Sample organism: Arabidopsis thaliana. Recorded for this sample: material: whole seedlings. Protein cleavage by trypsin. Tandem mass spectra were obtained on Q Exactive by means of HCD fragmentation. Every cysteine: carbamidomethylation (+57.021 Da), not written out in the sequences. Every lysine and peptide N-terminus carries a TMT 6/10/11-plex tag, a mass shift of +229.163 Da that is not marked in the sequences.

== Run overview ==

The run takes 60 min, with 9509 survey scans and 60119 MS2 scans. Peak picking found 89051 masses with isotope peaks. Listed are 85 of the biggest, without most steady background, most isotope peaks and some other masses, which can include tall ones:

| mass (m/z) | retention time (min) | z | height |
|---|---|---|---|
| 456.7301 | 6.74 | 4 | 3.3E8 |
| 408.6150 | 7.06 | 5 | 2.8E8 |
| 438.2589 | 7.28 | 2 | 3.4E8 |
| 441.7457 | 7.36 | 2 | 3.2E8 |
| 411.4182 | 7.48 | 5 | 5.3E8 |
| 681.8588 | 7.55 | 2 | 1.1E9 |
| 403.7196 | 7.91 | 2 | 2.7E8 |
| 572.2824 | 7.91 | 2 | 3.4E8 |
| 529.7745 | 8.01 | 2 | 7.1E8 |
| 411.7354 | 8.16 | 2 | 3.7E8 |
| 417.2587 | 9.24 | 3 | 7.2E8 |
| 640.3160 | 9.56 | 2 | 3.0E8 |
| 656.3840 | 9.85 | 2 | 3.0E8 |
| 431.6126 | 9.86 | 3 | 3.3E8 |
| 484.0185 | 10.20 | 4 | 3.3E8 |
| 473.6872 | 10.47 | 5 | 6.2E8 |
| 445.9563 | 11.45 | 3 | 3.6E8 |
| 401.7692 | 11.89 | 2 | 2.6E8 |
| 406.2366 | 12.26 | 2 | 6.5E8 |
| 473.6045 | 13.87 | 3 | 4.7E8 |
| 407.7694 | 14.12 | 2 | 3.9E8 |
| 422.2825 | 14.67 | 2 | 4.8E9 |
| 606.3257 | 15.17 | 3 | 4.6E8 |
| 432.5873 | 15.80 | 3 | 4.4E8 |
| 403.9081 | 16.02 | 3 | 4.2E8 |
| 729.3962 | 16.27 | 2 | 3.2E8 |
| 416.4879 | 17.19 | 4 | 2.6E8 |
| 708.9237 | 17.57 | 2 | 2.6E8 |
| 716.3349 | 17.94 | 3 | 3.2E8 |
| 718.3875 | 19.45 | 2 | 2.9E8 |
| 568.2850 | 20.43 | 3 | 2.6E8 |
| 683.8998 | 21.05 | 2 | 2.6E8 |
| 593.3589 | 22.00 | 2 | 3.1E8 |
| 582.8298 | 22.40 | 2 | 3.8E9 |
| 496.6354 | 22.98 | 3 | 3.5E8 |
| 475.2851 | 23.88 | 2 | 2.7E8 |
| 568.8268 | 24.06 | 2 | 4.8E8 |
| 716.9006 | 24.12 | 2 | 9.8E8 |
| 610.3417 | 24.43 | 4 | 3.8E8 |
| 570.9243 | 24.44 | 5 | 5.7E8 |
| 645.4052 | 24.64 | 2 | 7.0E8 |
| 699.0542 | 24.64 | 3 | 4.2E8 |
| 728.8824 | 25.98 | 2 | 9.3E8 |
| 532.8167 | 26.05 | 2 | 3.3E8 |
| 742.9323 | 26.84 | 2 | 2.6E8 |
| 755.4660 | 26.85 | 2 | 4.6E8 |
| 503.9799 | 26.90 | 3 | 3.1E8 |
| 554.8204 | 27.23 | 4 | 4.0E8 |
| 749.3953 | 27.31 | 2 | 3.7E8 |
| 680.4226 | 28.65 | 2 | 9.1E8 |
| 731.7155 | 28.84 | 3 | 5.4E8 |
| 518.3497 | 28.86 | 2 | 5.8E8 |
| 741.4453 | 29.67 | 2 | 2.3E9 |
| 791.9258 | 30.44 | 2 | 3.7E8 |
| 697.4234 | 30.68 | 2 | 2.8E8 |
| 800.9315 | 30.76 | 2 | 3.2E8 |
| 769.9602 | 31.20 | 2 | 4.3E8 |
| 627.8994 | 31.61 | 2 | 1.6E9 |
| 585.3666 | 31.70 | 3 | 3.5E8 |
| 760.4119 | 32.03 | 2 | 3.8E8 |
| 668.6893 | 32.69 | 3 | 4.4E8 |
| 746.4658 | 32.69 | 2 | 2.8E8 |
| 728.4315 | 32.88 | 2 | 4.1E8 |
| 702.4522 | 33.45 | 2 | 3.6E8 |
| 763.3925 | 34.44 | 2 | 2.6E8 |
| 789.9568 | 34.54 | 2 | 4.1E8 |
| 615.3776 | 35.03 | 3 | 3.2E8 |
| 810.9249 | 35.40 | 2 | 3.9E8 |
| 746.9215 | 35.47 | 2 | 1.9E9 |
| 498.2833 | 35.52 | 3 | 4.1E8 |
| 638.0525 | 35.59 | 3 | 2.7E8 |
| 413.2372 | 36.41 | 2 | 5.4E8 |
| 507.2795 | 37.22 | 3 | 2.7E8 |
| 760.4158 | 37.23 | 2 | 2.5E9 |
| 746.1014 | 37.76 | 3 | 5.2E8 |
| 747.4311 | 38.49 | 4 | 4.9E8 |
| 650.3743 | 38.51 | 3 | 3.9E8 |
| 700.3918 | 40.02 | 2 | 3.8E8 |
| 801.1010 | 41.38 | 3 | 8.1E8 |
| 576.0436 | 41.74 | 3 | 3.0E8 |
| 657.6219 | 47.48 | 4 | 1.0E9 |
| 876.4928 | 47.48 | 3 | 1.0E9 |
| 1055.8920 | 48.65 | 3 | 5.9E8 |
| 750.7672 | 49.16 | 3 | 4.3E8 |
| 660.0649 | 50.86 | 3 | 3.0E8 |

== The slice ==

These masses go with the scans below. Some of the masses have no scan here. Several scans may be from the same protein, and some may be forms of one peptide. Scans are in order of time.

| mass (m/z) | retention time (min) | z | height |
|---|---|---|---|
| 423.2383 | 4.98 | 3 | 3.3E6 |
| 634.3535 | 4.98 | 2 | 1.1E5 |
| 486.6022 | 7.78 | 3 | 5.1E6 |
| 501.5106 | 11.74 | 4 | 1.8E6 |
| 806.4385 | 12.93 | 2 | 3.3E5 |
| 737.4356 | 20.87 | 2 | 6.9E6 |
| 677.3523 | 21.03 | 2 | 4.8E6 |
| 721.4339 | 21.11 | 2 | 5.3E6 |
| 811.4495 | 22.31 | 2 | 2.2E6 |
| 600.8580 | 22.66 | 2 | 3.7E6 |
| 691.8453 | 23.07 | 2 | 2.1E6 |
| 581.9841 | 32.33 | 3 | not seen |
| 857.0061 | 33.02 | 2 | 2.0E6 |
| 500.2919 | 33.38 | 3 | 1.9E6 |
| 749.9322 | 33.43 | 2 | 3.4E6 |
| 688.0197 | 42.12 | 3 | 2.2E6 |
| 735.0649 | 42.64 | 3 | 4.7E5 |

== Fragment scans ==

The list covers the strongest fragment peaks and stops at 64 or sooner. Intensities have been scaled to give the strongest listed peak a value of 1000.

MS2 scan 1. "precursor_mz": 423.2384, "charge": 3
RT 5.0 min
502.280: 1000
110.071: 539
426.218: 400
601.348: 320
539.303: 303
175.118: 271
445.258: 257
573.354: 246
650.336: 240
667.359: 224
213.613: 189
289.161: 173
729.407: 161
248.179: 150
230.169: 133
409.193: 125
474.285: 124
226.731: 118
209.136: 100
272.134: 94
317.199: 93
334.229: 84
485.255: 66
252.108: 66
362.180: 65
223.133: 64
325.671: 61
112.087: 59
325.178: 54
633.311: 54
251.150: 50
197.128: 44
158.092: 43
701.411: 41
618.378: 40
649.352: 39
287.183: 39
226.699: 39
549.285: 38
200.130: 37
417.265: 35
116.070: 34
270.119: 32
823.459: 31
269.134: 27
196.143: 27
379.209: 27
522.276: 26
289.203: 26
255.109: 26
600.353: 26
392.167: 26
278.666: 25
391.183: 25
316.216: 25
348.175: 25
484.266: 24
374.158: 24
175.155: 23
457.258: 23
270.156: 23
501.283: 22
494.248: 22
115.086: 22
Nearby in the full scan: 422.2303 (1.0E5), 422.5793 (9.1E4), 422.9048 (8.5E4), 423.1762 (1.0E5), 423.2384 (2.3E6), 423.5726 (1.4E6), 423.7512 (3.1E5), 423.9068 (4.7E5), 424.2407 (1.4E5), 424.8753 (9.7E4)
Interpreted peaks:
* 175.118 = y1
* 289.161 = y2
* 426.218 = y3
* 213.613 = y3^2
* 539.303 = y4
* 270.156 = y4^2
* 667.359 = y5
* 317.199 = b1
* 445.258 = b2
* 502.280 = b3
* 601.348 = b4
* 729.407 = b5
* 158.092 = y1-NH3
* 272.134 = y2-NH3
* 409.193 = y3-NH3
* 522.276 = y4-NH3
* 650.336 = y5-NH3
* 325.671 = y5-NH3^2
* 484.266 = b3-H2O
* 485.255 = b3-NH3
* 289.203 = a1
* 417.265 = a2
* 474.285 = a3
* 573.354 = a4
* 701.411 = a5
* 251.150 = int IH
* 252.108 = int HN
* 379.209 = int QIH
* 110.071 = imm(H)
* 112.087 = imm(R-NH3)
* 230.169 = cleaved tag
Hits:
- SQGVQIHNR: 99%
Source protein: DNA-directed RNA polymerase subunit beta'' (rpoC2, P56764)

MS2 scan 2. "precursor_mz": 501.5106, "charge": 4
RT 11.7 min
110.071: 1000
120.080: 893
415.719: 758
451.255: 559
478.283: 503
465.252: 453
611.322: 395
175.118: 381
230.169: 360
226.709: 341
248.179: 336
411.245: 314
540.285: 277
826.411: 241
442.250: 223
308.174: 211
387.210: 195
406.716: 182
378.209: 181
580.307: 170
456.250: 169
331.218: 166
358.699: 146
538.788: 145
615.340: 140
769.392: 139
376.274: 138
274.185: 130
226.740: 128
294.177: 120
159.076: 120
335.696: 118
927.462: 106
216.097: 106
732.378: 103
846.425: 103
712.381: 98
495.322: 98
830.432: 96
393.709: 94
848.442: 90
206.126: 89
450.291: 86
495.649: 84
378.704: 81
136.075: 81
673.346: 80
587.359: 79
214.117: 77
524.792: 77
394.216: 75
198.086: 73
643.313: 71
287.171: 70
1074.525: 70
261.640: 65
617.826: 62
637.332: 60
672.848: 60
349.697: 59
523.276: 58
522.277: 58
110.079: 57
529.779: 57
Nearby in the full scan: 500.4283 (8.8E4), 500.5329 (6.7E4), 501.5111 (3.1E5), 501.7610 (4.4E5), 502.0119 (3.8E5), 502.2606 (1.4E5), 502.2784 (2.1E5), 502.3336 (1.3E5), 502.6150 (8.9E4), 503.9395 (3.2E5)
Interpreted peaks:
* 175.118 = y1
* 274.185 = y2
* 411.245 = y3
* 206.126 = y3^2
* 540.285 = y4
* 611.322 = y5
* 769.392 = y7
* 826.411 = y8
* 927.462 = y9
* 1074.525 = y10
* 331.218 = b1
* 478.283 = b2
* 615.340 = b3
* 308.174 = b3^2
* 358.699 = b4^2
* 387.210 = b5^2
* 830.432 = b6
* 415.719 = b6^2
* 465.252 = b7^2
* 538.788 = b8^2
* 617.826 = b10^2
* 732.378 = b13^2
* 394.216 = y3-NH3
* 522.277 = y4-H2O
* 261.640 = y4-H2O^2
* 349.697 = b4-H2O^2
* 378.209 = b5-H2O^2
* 406.716 = b6-H2O^2
* 456.250 = b7-H2O^2
* 529.779 = b8-H2O^2
* 580.307 = b9-H2O^2
* 637.332 = b11-H2O^2
* 450.291 = a2
* 159.076 = int TG
* 198.086 = int TGG-H2O
* 214.117 = int GGV
* 216.097 = int TGG
* 110.071 = imm(H)
* 120.080 = imm(F)
* 230.169 = cleaved tag
* 378.704 = b5-H2O^2 M+1
Hits:
- TFHTGGVFTGGTAEHVR: 99%
Source protein: DNA-directed RNA polymerase subunit beta'' (rpoC2, P56764)

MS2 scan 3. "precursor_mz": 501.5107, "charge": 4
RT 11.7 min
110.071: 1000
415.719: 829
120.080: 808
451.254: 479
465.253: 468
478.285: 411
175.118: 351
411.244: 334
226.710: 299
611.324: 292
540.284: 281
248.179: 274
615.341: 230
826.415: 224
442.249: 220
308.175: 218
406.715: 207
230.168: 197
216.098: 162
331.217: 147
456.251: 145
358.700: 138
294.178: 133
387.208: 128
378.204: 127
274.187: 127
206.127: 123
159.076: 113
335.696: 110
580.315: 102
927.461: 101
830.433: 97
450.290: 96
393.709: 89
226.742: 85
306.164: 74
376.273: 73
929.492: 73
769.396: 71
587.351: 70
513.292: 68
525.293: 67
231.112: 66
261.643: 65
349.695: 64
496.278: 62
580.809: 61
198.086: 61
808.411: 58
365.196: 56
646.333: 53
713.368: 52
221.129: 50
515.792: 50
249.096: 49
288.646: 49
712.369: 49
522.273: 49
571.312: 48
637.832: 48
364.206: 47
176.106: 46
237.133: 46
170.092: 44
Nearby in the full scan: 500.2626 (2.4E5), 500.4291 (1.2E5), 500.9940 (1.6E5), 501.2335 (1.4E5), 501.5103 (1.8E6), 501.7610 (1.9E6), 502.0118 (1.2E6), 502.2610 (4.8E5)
Same precursor as scan 2 and at about the same time. Shared peaks include scan 2's y2, y3, y3^2, y4, y5, y7, y8 and y9.
Interpreted peaks:
* 175.118 = y1
* 274.187 = y2
* 411.244 = y3
* 206.127 = y3^2
* 540.284 = y4
* 611.324 = y5
* 306.164 = y5^2
* 712.369 = y6
* 769.396 = y7
* 826.415 = y8
* 927.461 = y9
* 331.217 = b1
* 478.285 = b2
* 615.341 = b3
* 308.175 = b3^2
* 358.700 = b4^2
* 387.208 = b5^2
* 830.433 = b6
* 415.719 = b6^2
* 929.492 = b7
* 465.253 = b7^2
* 646.333 = b11^2
* 522.273 = y4-H2O
* 261.643 = y4-H2O^2
* 808.411 = y8-H2O
* 349.695 = b4-H2O^2
* 378.204 = b5-H2O^2
* 406.715 = b6-H2O^2
* 456.251 = b7-H2O^2
* 580.315 = b9-H2O^2
* 450.290 = a2
* 587.351 = a3
* 159.076 = int TG
* 198.086 = int TGG-H2O
* 216.098 = int TGG
* 237.133 = int HV
* 110.071 = imm(H)
* 120.080 = imm(F)
* 230.168 = cleaved tag
* 580.809 = b9-H2O^2 M+1
Hits:
- TFHTGGVFTGGTAEHVR: 99%
Source protein: DNA-directed RNA polymerase subunit beta'' (rpoC2, P56764)

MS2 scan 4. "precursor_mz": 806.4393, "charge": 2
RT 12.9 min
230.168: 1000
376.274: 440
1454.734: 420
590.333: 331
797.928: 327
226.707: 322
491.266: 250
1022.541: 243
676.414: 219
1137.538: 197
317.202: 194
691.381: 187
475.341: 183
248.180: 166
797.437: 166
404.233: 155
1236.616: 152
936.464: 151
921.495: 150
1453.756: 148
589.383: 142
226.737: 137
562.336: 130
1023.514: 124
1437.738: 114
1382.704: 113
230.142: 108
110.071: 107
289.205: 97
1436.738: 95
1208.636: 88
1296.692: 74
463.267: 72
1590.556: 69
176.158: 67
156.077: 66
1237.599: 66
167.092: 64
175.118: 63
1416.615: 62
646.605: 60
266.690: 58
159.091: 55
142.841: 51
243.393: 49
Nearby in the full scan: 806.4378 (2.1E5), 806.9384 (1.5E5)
Interpreted peaks:
* 376.274 = y1
* 475.341 = y2
* 589.383 = y3
* 676.414 = y4
* 921.495 = y6
* 1022.541 = y7
* 1208.636 = y9
* 317.202 = b1
* 404.233 = b2
* 491.266 = b3
* 590.333 = b4
* 691.381 = b5
* 936.464 = b7
* 1023.514 = b8
* 1137.538 = b9
* 1236.616 = b10
* 289.205 = a1
* 463.267 = a3
* 562.336 = a4
* 797.437 = prec-H2O^2
* 797.928 = prec-NH3^2
* 230.168 = cleaved tag
* 1237.599 = b10 M+1
Hits:
- SSSVTNMSNVK: 99%
Source protein: Uncharacterized protein T31B5_80 (T31B5_80, Q9LYV0)

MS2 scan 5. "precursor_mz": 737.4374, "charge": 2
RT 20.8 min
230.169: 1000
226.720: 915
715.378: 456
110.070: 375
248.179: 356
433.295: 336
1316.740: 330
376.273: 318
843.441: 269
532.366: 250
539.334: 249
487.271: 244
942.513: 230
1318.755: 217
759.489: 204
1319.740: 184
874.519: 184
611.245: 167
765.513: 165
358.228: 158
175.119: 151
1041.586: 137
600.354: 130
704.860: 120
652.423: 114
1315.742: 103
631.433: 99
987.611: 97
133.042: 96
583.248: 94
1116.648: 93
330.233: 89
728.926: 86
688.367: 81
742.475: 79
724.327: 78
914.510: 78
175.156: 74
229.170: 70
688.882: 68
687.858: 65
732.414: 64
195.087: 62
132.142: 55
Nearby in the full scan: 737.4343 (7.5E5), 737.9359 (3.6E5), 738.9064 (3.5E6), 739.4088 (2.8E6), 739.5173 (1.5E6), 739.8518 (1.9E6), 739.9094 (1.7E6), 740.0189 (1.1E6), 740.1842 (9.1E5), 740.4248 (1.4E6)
Interpreted peaks:
* 376.273 = y1
* 433.295 = y2
* 532.366 = y3
* 631.433 = y4
* 759.489 = y5
* 874.519 = y6
* 987.611 = y7
* 1116.648 = y8
* 358.228 = b1
* 487.271 = b2
* 600.354 = b3
* 715.378 = b4
* 843.441 = b5
* 942.513 = b6
* 1041.586 = b7
* 742.475 = y5-NH3
* 330.233 = a1
* 914.510 = a6
* 728.926 = prec-NH3^2
* 230.169 = cleaved tag
Hits:
- QELDQVVGK: 99%
Source protein: Cytochrome P450 (C24_LOCUS18896, A0A5S9XVJ2)

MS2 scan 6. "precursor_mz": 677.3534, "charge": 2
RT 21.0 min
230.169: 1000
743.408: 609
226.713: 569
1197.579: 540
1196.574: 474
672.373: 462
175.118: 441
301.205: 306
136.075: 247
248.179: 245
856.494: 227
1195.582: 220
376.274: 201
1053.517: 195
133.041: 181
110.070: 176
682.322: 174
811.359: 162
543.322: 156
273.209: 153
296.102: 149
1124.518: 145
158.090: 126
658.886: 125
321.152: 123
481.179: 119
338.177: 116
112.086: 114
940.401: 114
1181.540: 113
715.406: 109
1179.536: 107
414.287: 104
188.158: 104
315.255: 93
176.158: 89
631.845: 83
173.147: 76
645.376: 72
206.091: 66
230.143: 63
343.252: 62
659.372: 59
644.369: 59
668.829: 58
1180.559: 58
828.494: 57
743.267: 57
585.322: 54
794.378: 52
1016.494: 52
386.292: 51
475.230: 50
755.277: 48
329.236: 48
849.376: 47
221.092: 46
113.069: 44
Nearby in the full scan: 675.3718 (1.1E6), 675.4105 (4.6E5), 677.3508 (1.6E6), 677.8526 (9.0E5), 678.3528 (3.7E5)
Interpreted peaks:
* 175.118 = y1
* 338.177 = y2
* 682.322 = y5
* 811.359 = y6
* 940.401 = y7
* 1053.517 = y8
* 301.205 = b1
* 414.287 = b2
* 543.322 = b3
* 672.373 = b4
* 743.408 = b5
* 856.494 = b6
* 1016.494 = b7
* 1179.536 = b8
* 158.090 = y1-NH3
* 321.152 = y2-NH3
* 481.179 = y3-NH3
* 273.209 = a1
* 386.292 = a2
* 644.369 = a4
* 715.406 = a5
* 828.494 = a6
* 668.829 = prec-NH3^2
* 112.086 = imm(R-NH3)
* 133.041 = imm(C(cam))
* 136.075 = imm(Y)
* 230.169 = cleaved tag
* 1180.559 = b8 M+1
Hits:
- ALEEAICYR: 99%
Source protein: DNA-directed RNA polymerase subunit beta'' (rpoC2, P56764)

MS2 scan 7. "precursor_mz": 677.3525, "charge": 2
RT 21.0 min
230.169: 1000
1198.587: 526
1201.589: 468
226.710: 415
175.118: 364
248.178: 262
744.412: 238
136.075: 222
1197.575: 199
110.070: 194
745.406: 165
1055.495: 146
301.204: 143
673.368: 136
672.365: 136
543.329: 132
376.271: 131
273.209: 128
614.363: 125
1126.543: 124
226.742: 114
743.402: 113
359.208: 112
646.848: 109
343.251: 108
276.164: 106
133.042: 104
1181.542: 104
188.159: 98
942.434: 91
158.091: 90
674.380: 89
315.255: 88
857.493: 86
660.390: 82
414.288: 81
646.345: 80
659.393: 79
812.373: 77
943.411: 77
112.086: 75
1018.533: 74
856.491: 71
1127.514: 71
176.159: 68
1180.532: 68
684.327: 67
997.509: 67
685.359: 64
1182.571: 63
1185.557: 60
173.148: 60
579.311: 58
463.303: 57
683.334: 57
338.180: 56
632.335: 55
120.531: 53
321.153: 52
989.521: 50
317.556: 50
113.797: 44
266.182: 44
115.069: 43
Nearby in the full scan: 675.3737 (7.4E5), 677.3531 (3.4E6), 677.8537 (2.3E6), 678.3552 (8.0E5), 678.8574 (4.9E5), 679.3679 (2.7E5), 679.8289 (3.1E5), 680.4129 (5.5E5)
Same precursor as scan 6 and at about the same time. Shared peaks include scan 6's b1, b2, b3, b4, b5, b6, y1 and y2.
Interpreted peaks:
* 175.118 = y1
* 338.180 = y2
* 301.204 = b1
* 414.288 = b2
* 543.329 = b3
* 672.365 = b4
* 743.402 = b5
* 856.491 = b6
* 158.091 = y1-NH3
* 321.153 = y2-NH3
* 273.209 = a1
* 112.086 = imm(R-NH3)
* 133.042 = imm(C(cam))
* 136.075 = imm(Y)
* 230.169 = cleaved tag
Hits:
- ALEEAICYR: 99%
Source protein: DNA-directed RNA polymerase subunit beta'' (rpoC2, P56764)

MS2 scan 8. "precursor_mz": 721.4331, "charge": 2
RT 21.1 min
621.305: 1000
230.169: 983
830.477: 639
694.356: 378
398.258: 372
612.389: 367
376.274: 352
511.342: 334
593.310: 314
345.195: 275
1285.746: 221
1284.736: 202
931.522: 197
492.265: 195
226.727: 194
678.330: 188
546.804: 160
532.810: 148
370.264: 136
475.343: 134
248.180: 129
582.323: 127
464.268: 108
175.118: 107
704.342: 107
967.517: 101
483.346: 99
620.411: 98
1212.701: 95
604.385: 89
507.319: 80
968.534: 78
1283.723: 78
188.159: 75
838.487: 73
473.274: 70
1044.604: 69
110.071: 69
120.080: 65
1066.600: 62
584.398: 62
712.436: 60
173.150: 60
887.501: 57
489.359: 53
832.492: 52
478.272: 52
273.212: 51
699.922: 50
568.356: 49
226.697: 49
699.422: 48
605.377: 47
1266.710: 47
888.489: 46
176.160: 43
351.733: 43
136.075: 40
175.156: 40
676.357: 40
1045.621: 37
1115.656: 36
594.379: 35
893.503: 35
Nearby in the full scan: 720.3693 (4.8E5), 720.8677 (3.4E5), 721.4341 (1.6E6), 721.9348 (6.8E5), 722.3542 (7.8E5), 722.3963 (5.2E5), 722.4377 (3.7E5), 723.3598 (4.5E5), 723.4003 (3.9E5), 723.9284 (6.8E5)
Interpreted peaks:
* 376.274 = y1
* 475.343 = y2
* 604.385 = y3
* 830.477 = y5
* 931.522 = y6
* 1044.604 = y7
* 1115.656 = y8
* 398.258 = b2
* 511.342 = b3
* 612.389 = b4
* 838.487 = b6
* 967.517 = b7
* 1066.600 = b8
* 594.379 = b4-H2O
* 370.264 = a2
* 483.346 = a3
* 584.398 = a4
* 712.436 = prec-H2O^2
* 230.169 = cleaved tag
* 968.534 = b7 M+1
* 1045.621 = y7 M+1
Hits:
- PALTPEEVK: 90%

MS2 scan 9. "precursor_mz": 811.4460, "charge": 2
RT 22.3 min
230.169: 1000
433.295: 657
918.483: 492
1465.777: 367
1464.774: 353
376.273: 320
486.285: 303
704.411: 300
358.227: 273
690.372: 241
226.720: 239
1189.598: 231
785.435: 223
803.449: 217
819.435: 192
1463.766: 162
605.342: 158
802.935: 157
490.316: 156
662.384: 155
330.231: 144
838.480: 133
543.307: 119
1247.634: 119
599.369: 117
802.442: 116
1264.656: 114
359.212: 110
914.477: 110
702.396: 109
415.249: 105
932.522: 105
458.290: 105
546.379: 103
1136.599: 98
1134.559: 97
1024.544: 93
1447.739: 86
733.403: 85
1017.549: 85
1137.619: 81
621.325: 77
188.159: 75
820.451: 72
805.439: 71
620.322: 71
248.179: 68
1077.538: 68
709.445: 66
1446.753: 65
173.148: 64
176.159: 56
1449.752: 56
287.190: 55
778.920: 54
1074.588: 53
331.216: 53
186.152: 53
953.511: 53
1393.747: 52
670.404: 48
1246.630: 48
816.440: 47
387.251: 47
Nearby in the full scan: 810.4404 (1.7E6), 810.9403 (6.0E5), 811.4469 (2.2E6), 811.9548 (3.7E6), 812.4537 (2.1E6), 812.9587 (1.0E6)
Interpreted peaks:
* 376.273 = y1
* 433.295 = y2
* 605.342 = y4
* 704.411 = y5
* 819.435 = y6
* 932.522 = y7
* 1136.599 = y9
* 1264.656 = y10
* 358.227 = b1
* 486.285 = b2
* 543.307 = b3
* 690.372 = b4
* 803.449 = b5
* 918.483 = b6
* 1017.549 = b7
* 1189.598 = b9
* 1246.630 = b10
* 1247.634 = y10-NH3
* 330.231 = a1
* 458.290 = a2
* 662.384 = a4
* 802.442 = prec-H2O^2
* 802.935 = prec-NH3^2
* 230.169 = cleaved tag
* 820.451 = y6 M+1
Hits:
- QQGFIDVGDGK: 99%
Source protein: Serine aminopeptidase S33 domain-containing protein (At3g47590, A0A654FDN1)
Likely interfering peptide: GQALADEYGIK, charge 2, m/z 811.96; its peaks: b2 415.249, y3 546.379, b4 599.369, b5 670.404, y4 709.445, b6 785.435, y5 838.480, b7 914.477, y6 953.511, y7 1024.544, b8 1077.538, b9 1134.559, y8 1137.619

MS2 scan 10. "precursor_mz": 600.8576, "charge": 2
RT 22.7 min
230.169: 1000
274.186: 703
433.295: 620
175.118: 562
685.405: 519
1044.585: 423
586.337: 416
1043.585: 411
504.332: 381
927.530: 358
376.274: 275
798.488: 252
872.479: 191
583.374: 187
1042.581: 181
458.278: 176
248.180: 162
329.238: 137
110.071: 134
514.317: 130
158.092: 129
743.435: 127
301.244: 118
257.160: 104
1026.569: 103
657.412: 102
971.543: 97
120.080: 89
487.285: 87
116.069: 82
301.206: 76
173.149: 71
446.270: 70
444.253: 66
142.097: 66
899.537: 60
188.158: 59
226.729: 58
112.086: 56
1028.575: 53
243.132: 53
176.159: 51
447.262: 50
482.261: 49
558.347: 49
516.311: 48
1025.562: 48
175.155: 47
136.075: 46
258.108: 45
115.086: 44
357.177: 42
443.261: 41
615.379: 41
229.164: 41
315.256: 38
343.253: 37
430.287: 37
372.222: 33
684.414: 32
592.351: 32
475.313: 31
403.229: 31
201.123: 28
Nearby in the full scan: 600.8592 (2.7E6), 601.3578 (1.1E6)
Interpreted peaks:
* 175.118 = y1
* 274.186 = y2
* 403.229 = y3
* 516.311 = y4
* 615.379 = y5
* 743.435 = y6
* 372.222 = y6^2
* 872.479 = y7
* 329.238 = b1
* 458.278 = b2
* 586.337 = b3
* 685.405 = b4
* 798.488 = b5
* 927.530 = b6
* 158.092 = y1-NH3
* 257.160 = y2-NH3
* 301.244 = a1
* 430.287 = a2
* 558.347 = a3
* 657.412 = a4
* 899.537 = a6
* 243.132 = int LE
* 258.108 = int EQ
* 357.177 = int EQV
* 112.086 = imm(R-NH3)
* 230.169 = cleaved tag
Hits:
- VEQVLEVR: 99%
Source protein: DNA-directed RNA polymerase subunit beta'' (rpoC2, P56764)

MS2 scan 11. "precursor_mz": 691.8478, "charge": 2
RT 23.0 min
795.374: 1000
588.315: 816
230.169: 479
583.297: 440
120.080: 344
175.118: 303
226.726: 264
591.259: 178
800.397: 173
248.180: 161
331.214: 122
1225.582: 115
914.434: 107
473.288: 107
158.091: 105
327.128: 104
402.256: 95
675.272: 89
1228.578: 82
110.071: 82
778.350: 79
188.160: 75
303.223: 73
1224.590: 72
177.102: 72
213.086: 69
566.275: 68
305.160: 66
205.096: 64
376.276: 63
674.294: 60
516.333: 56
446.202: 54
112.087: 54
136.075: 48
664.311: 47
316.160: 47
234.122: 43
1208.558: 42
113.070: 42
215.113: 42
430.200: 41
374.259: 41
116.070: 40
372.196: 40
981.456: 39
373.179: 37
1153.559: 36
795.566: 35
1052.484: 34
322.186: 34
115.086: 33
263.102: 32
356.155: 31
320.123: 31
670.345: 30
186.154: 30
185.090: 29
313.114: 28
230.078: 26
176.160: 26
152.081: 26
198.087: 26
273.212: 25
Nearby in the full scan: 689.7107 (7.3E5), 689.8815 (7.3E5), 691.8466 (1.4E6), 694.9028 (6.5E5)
Interpreted peaks:
* 175.118 = y1
* 322.186 = y2
* 583.297 = y4
* 795.374 = y6
* 981.456 = y8
* 1052.484 = y9
* 331.214 = b1
* 402.256 = b2
* 473.288 = b3
* 588.315 = b4
* 800.397 = b6
* 914.434 = b7
* 1208.558 = b9
* 158.091 = y1-NH3
* 305.160 = y2-NH3
* 566.275 = y4-NH3
* 778.350 = y6-NH3
* 303.223 = a1
* 374.259 = a2
* 185.090 = int DP-CO
* 213.086 = int DP
* 230.078 = int DN
* 327.128 = int PDN
* 112.087 = imm(R-NH3)
* 120.080 = imm(F)
* 230.169 = cleaved tag
Hits:
- TAADPDNFFR: 99%
Source protein: Berberine bridge enzyme-like 21 (At4g20840, Q9SVG3)

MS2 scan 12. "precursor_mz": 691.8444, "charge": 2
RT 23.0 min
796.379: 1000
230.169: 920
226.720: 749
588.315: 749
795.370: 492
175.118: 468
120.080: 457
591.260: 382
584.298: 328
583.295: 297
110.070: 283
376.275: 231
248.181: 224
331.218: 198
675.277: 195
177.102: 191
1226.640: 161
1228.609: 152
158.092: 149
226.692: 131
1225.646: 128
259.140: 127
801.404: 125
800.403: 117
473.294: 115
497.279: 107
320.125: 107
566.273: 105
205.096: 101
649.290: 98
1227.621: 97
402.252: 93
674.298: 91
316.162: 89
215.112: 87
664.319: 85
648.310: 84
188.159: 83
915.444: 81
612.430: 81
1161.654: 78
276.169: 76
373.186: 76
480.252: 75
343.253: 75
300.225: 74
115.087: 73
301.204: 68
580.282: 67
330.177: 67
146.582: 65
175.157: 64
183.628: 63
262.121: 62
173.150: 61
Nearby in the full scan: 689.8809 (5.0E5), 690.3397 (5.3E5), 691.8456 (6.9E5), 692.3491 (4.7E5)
The same precursor as scan 11 and at about the same time. The peaks in common include scan 11's b1, b2, b3, b4, b6, y1, y4 and y6.
Interpreted peaks:
* 175.118 = y1
* 583.295 = y4
* 795.370 = y6
* 331.218 = b1
* 402.252 = b2
* 473.294 = b3
* 588.315 = b4
* 800.403 = b6
* 158.092 = y1-NH3
* 566.273 = y4-NH3
* 120.080 = imm(F)
* 230.169 = cleaved tag
Hits:
- TAADPDNFFR: 99%
Source protein: Berberine bridge enzyme-like 21 (At4g20840, Q9SVG3)

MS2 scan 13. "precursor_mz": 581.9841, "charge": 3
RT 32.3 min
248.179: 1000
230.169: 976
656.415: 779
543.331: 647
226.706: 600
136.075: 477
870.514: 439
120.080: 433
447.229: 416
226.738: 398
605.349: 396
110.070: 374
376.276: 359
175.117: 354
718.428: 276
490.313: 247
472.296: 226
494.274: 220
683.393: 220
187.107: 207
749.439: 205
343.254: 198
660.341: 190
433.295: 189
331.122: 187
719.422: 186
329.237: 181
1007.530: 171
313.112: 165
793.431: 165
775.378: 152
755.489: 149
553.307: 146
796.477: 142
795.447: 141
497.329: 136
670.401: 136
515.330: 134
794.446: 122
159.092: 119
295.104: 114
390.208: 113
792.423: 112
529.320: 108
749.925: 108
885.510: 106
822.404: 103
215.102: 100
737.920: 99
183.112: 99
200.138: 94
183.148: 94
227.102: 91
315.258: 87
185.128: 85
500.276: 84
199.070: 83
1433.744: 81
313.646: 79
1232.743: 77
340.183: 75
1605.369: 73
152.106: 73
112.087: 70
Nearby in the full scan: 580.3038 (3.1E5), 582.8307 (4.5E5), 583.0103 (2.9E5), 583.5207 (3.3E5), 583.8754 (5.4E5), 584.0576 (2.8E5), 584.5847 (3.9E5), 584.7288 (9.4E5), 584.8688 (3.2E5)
Interpreted peaks:
* 175.117 = y1
* 390.208 = y3
* 447.229 = y4
* 660.341 = y6
* 775.378 = y7
* 343.254 = b1
* 472.296 = b2
* 543.331 = b3
* 656.415 = b4
* 755.489 = b5
* 870.514 = b6
* 315.258 = a1
* 515.330 = a3
* 112.087 = imm(R-NH3)
* 230.169 = cleaved tag
Hits:
- LEALVDVDNVGSQR: 99%
Source protein: N-acetyltransferase domain-containing protein (At2g32020, A0A178W1H3)

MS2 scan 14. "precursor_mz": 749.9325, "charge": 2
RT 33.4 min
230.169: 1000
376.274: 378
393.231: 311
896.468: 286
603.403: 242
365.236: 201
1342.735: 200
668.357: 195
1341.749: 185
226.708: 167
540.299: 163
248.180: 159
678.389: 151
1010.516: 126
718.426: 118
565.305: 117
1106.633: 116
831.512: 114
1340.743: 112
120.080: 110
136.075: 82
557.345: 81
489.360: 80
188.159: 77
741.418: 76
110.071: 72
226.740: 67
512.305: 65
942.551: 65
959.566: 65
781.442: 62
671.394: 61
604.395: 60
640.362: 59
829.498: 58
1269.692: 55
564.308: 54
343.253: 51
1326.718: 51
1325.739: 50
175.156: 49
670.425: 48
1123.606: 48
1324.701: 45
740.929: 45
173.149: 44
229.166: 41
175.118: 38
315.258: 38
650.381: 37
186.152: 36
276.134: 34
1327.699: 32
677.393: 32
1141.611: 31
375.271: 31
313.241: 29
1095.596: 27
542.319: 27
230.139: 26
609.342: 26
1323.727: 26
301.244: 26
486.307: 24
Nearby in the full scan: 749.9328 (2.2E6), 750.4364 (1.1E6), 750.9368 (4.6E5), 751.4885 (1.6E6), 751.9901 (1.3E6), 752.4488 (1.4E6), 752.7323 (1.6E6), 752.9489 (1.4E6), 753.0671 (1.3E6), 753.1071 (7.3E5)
Interpreted peaks:
* 376.274 = y1
* 489.360 = y2
* 603.403 = y3
* 718.426 = y4
* 831.512 = y5
* 959.566 = y6
* 1106.633 = y7
* 393.231 = b1
* 540.299 = b2
* 668.357 = b3
* 781.442 = b4
* 896.468 = b5
* 1010.516 = b6
* 1123.606 = b7
* 942.551 = y6-NH3
* 365.236 = a1
* 512.305 = a2
* 640.362 = a3
* 1095.596 = a7
* 740.929 = prec-H2O^2
* 741.418 = prec-NH3^2
* 276.134 = int FQ
* 120.080 = imm(F)
* 136.075 = imm(Y)
* 230.169 = cleaved tag
Hits:
- YFQLDNLK: 99%
Source protein: DNA-directed RNA polymerase subunit beta'' (rpoC2, P56764)

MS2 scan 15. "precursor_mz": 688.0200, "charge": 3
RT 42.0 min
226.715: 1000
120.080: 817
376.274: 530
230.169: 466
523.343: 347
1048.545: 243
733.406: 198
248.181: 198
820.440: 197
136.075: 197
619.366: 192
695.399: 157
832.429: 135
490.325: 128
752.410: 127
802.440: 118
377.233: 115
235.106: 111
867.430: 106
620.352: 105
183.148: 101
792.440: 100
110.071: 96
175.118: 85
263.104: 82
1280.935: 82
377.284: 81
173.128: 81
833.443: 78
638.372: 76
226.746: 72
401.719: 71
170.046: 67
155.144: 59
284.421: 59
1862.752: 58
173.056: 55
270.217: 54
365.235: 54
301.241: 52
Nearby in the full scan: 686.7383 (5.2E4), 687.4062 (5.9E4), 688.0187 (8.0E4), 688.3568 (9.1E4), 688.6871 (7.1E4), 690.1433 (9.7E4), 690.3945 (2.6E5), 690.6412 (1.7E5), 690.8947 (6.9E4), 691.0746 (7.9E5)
Interpreted peaks:
* 376.274 = y1
* 523.343 = y2
* 638.372 = y3
* 695.399 = y4
* 752.410 = y5
* 867.430 = y6
* 377.233 = b1
* 490.325 = b2
* 619.366 = b3
* 733.406 = b4
* 820.440 = b5
* 1048.545 = b7
* 620.352 = y3-H2O
* 802.440 = b5-H2O
* 792.440 = a5
* 173.056 = int N(deam)G
* 235.106 = int DF-CO
* 263.104 = int DF
* 120.080 = imm(F)
* 230.169 = cleaved tag
* 377.284 = y1 M+1
Hits:
- FLENSLDFN(deam)GGDFK: 90%
Source protein: Cytochrome P450 (C24_LOCUS18896, A0A5S9XVJ2)

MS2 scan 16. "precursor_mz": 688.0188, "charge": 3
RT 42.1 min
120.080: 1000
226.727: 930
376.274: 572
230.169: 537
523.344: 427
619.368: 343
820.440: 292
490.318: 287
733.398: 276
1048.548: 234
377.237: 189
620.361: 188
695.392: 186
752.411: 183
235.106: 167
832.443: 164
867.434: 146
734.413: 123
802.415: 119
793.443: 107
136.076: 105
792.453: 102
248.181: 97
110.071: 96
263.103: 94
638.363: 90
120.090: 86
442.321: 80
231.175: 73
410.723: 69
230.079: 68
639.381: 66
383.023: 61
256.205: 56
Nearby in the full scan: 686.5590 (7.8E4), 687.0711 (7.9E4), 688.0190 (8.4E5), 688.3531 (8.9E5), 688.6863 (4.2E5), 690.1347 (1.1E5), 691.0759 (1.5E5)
Same precursor as scan 15 and at about the same time. Recurring here: that scan's b5, b7, y1, y2, y3, y4, y5 and y6.
Interpreted peaks:
* 376.274 = y1
* 523.344 = y2
* 638.363 = y3
* 695.392 = y4
* 752.411 = y5
* 867.434 = y6
* 377.237 = b1
* 490.318 = b2
* 619.368 = b3
* 733.398 = b4
* 820.440 = b5
* 1048.548 = b7
* 620.361 = y3-H2O
* 734.413 = y5-H2O
* 802.415 = b5-H2O
* 792.453 = a5
* 230.079 = int N(deam)GG
* 235.106 = int DF-CO
* 263.103 = int DF
* 120.080 = imm(F)
* 230.169 = cleaved tag
* 231.175 = cleaved tag M+1
Hits:
- FLENSLDFN(deam)GGDFK: 90%
Source protein: Cytochrome P450 (C24_LOCUS18896, A0A5S9XVJ2)

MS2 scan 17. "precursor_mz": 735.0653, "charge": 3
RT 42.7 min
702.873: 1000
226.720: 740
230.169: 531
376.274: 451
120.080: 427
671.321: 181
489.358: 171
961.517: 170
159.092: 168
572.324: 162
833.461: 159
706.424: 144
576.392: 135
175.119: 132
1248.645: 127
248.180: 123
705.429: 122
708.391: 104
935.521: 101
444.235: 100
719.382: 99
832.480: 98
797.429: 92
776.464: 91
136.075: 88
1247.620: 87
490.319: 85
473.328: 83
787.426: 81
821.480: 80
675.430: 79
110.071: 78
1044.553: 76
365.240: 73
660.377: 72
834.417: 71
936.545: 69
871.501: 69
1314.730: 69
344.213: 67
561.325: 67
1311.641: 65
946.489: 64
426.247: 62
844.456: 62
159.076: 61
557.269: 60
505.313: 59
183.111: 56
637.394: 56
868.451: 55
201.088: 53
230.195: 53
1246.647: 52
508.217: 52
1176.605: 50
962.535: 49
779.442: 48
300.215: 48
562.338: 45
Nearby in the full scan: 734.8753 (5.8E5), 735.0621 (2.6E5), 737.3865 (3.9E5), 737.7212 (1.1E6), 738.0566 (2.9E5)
Interpreted peaks: none
Hits: not identified

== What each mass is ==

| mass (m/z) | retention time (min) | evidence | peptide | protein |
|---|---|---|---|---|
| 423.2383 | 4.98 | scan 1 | SQGVQIHNR | rpoC2 |
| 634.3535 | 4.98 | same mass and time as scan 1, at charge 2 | SQGVQIHNR | rpoC2 |
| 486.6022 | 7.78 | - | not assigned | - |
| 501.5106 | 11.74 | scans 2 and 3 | TFHTGGVFTGGTAEHVR | rpoC2 |
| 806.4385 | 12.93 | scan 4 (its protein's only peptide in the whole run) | SSSVTNMSNVK | Uncharacterized protein T31B5_80 (Q9LYV0) (rests on one peptide) |
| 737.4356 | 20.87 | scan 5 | QELDQVVGK | Cytochrome P450 (A0A5S9XVJ2) |
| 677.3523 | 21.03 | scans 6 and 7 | ALEEAICYR | rpoC2 |
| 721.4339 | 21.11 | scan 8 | PALTPEEVK | - |
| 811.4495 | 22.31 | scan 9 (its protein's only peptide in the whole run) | QQGFIDVGDGK | Serine aminopeptidase S33 domain-containing protein (A0A654FDN1) (rests on one peptide) |
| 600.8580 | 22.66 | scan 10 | VEQVLEVR | rpoC2 |
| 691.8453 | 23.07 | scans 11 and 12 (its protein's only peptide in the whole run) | TAADPDNFFR | At4g20840 (rests on one peptide) |
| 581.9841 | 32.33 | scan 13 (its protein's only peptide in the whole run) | LEALVDVDNVGSQR | N-acetyltransferase domain-containing protein (A0A178W1H3) (rests on one peptide) |
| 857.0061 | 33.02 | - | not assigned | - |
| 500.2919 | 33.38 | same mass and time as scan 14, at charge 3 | YFQLDNLK | rpoC2 |
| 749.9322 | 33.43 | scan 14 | YFQLDNLK | rpoC2 |
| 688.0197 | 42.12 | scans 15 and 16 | FLENSLDFN(deam)GGDFK | Cytochrome P450 (A0A5S9XVJ2) |
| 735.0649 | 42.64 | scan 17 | not assigned | - |

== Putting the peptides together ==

- Scans 1, 2, 3, 6, 7, 10 and 14: 5 peptides of DNA-directed RNA polymerase subunit beta'' (rpoC2, P56764). These scans cover residues 339-355, 1001-1008, 1144-1151, 1206-1214 and 1255-1263 of its 1376 residues.
- Scans 5, 15 and 16: 2 peptides of Cytochrome P450 (C24_LOCUS18896, A0A5S9XVJ2). These scans cover residues 352-360 and 439-452 of its 526 residues.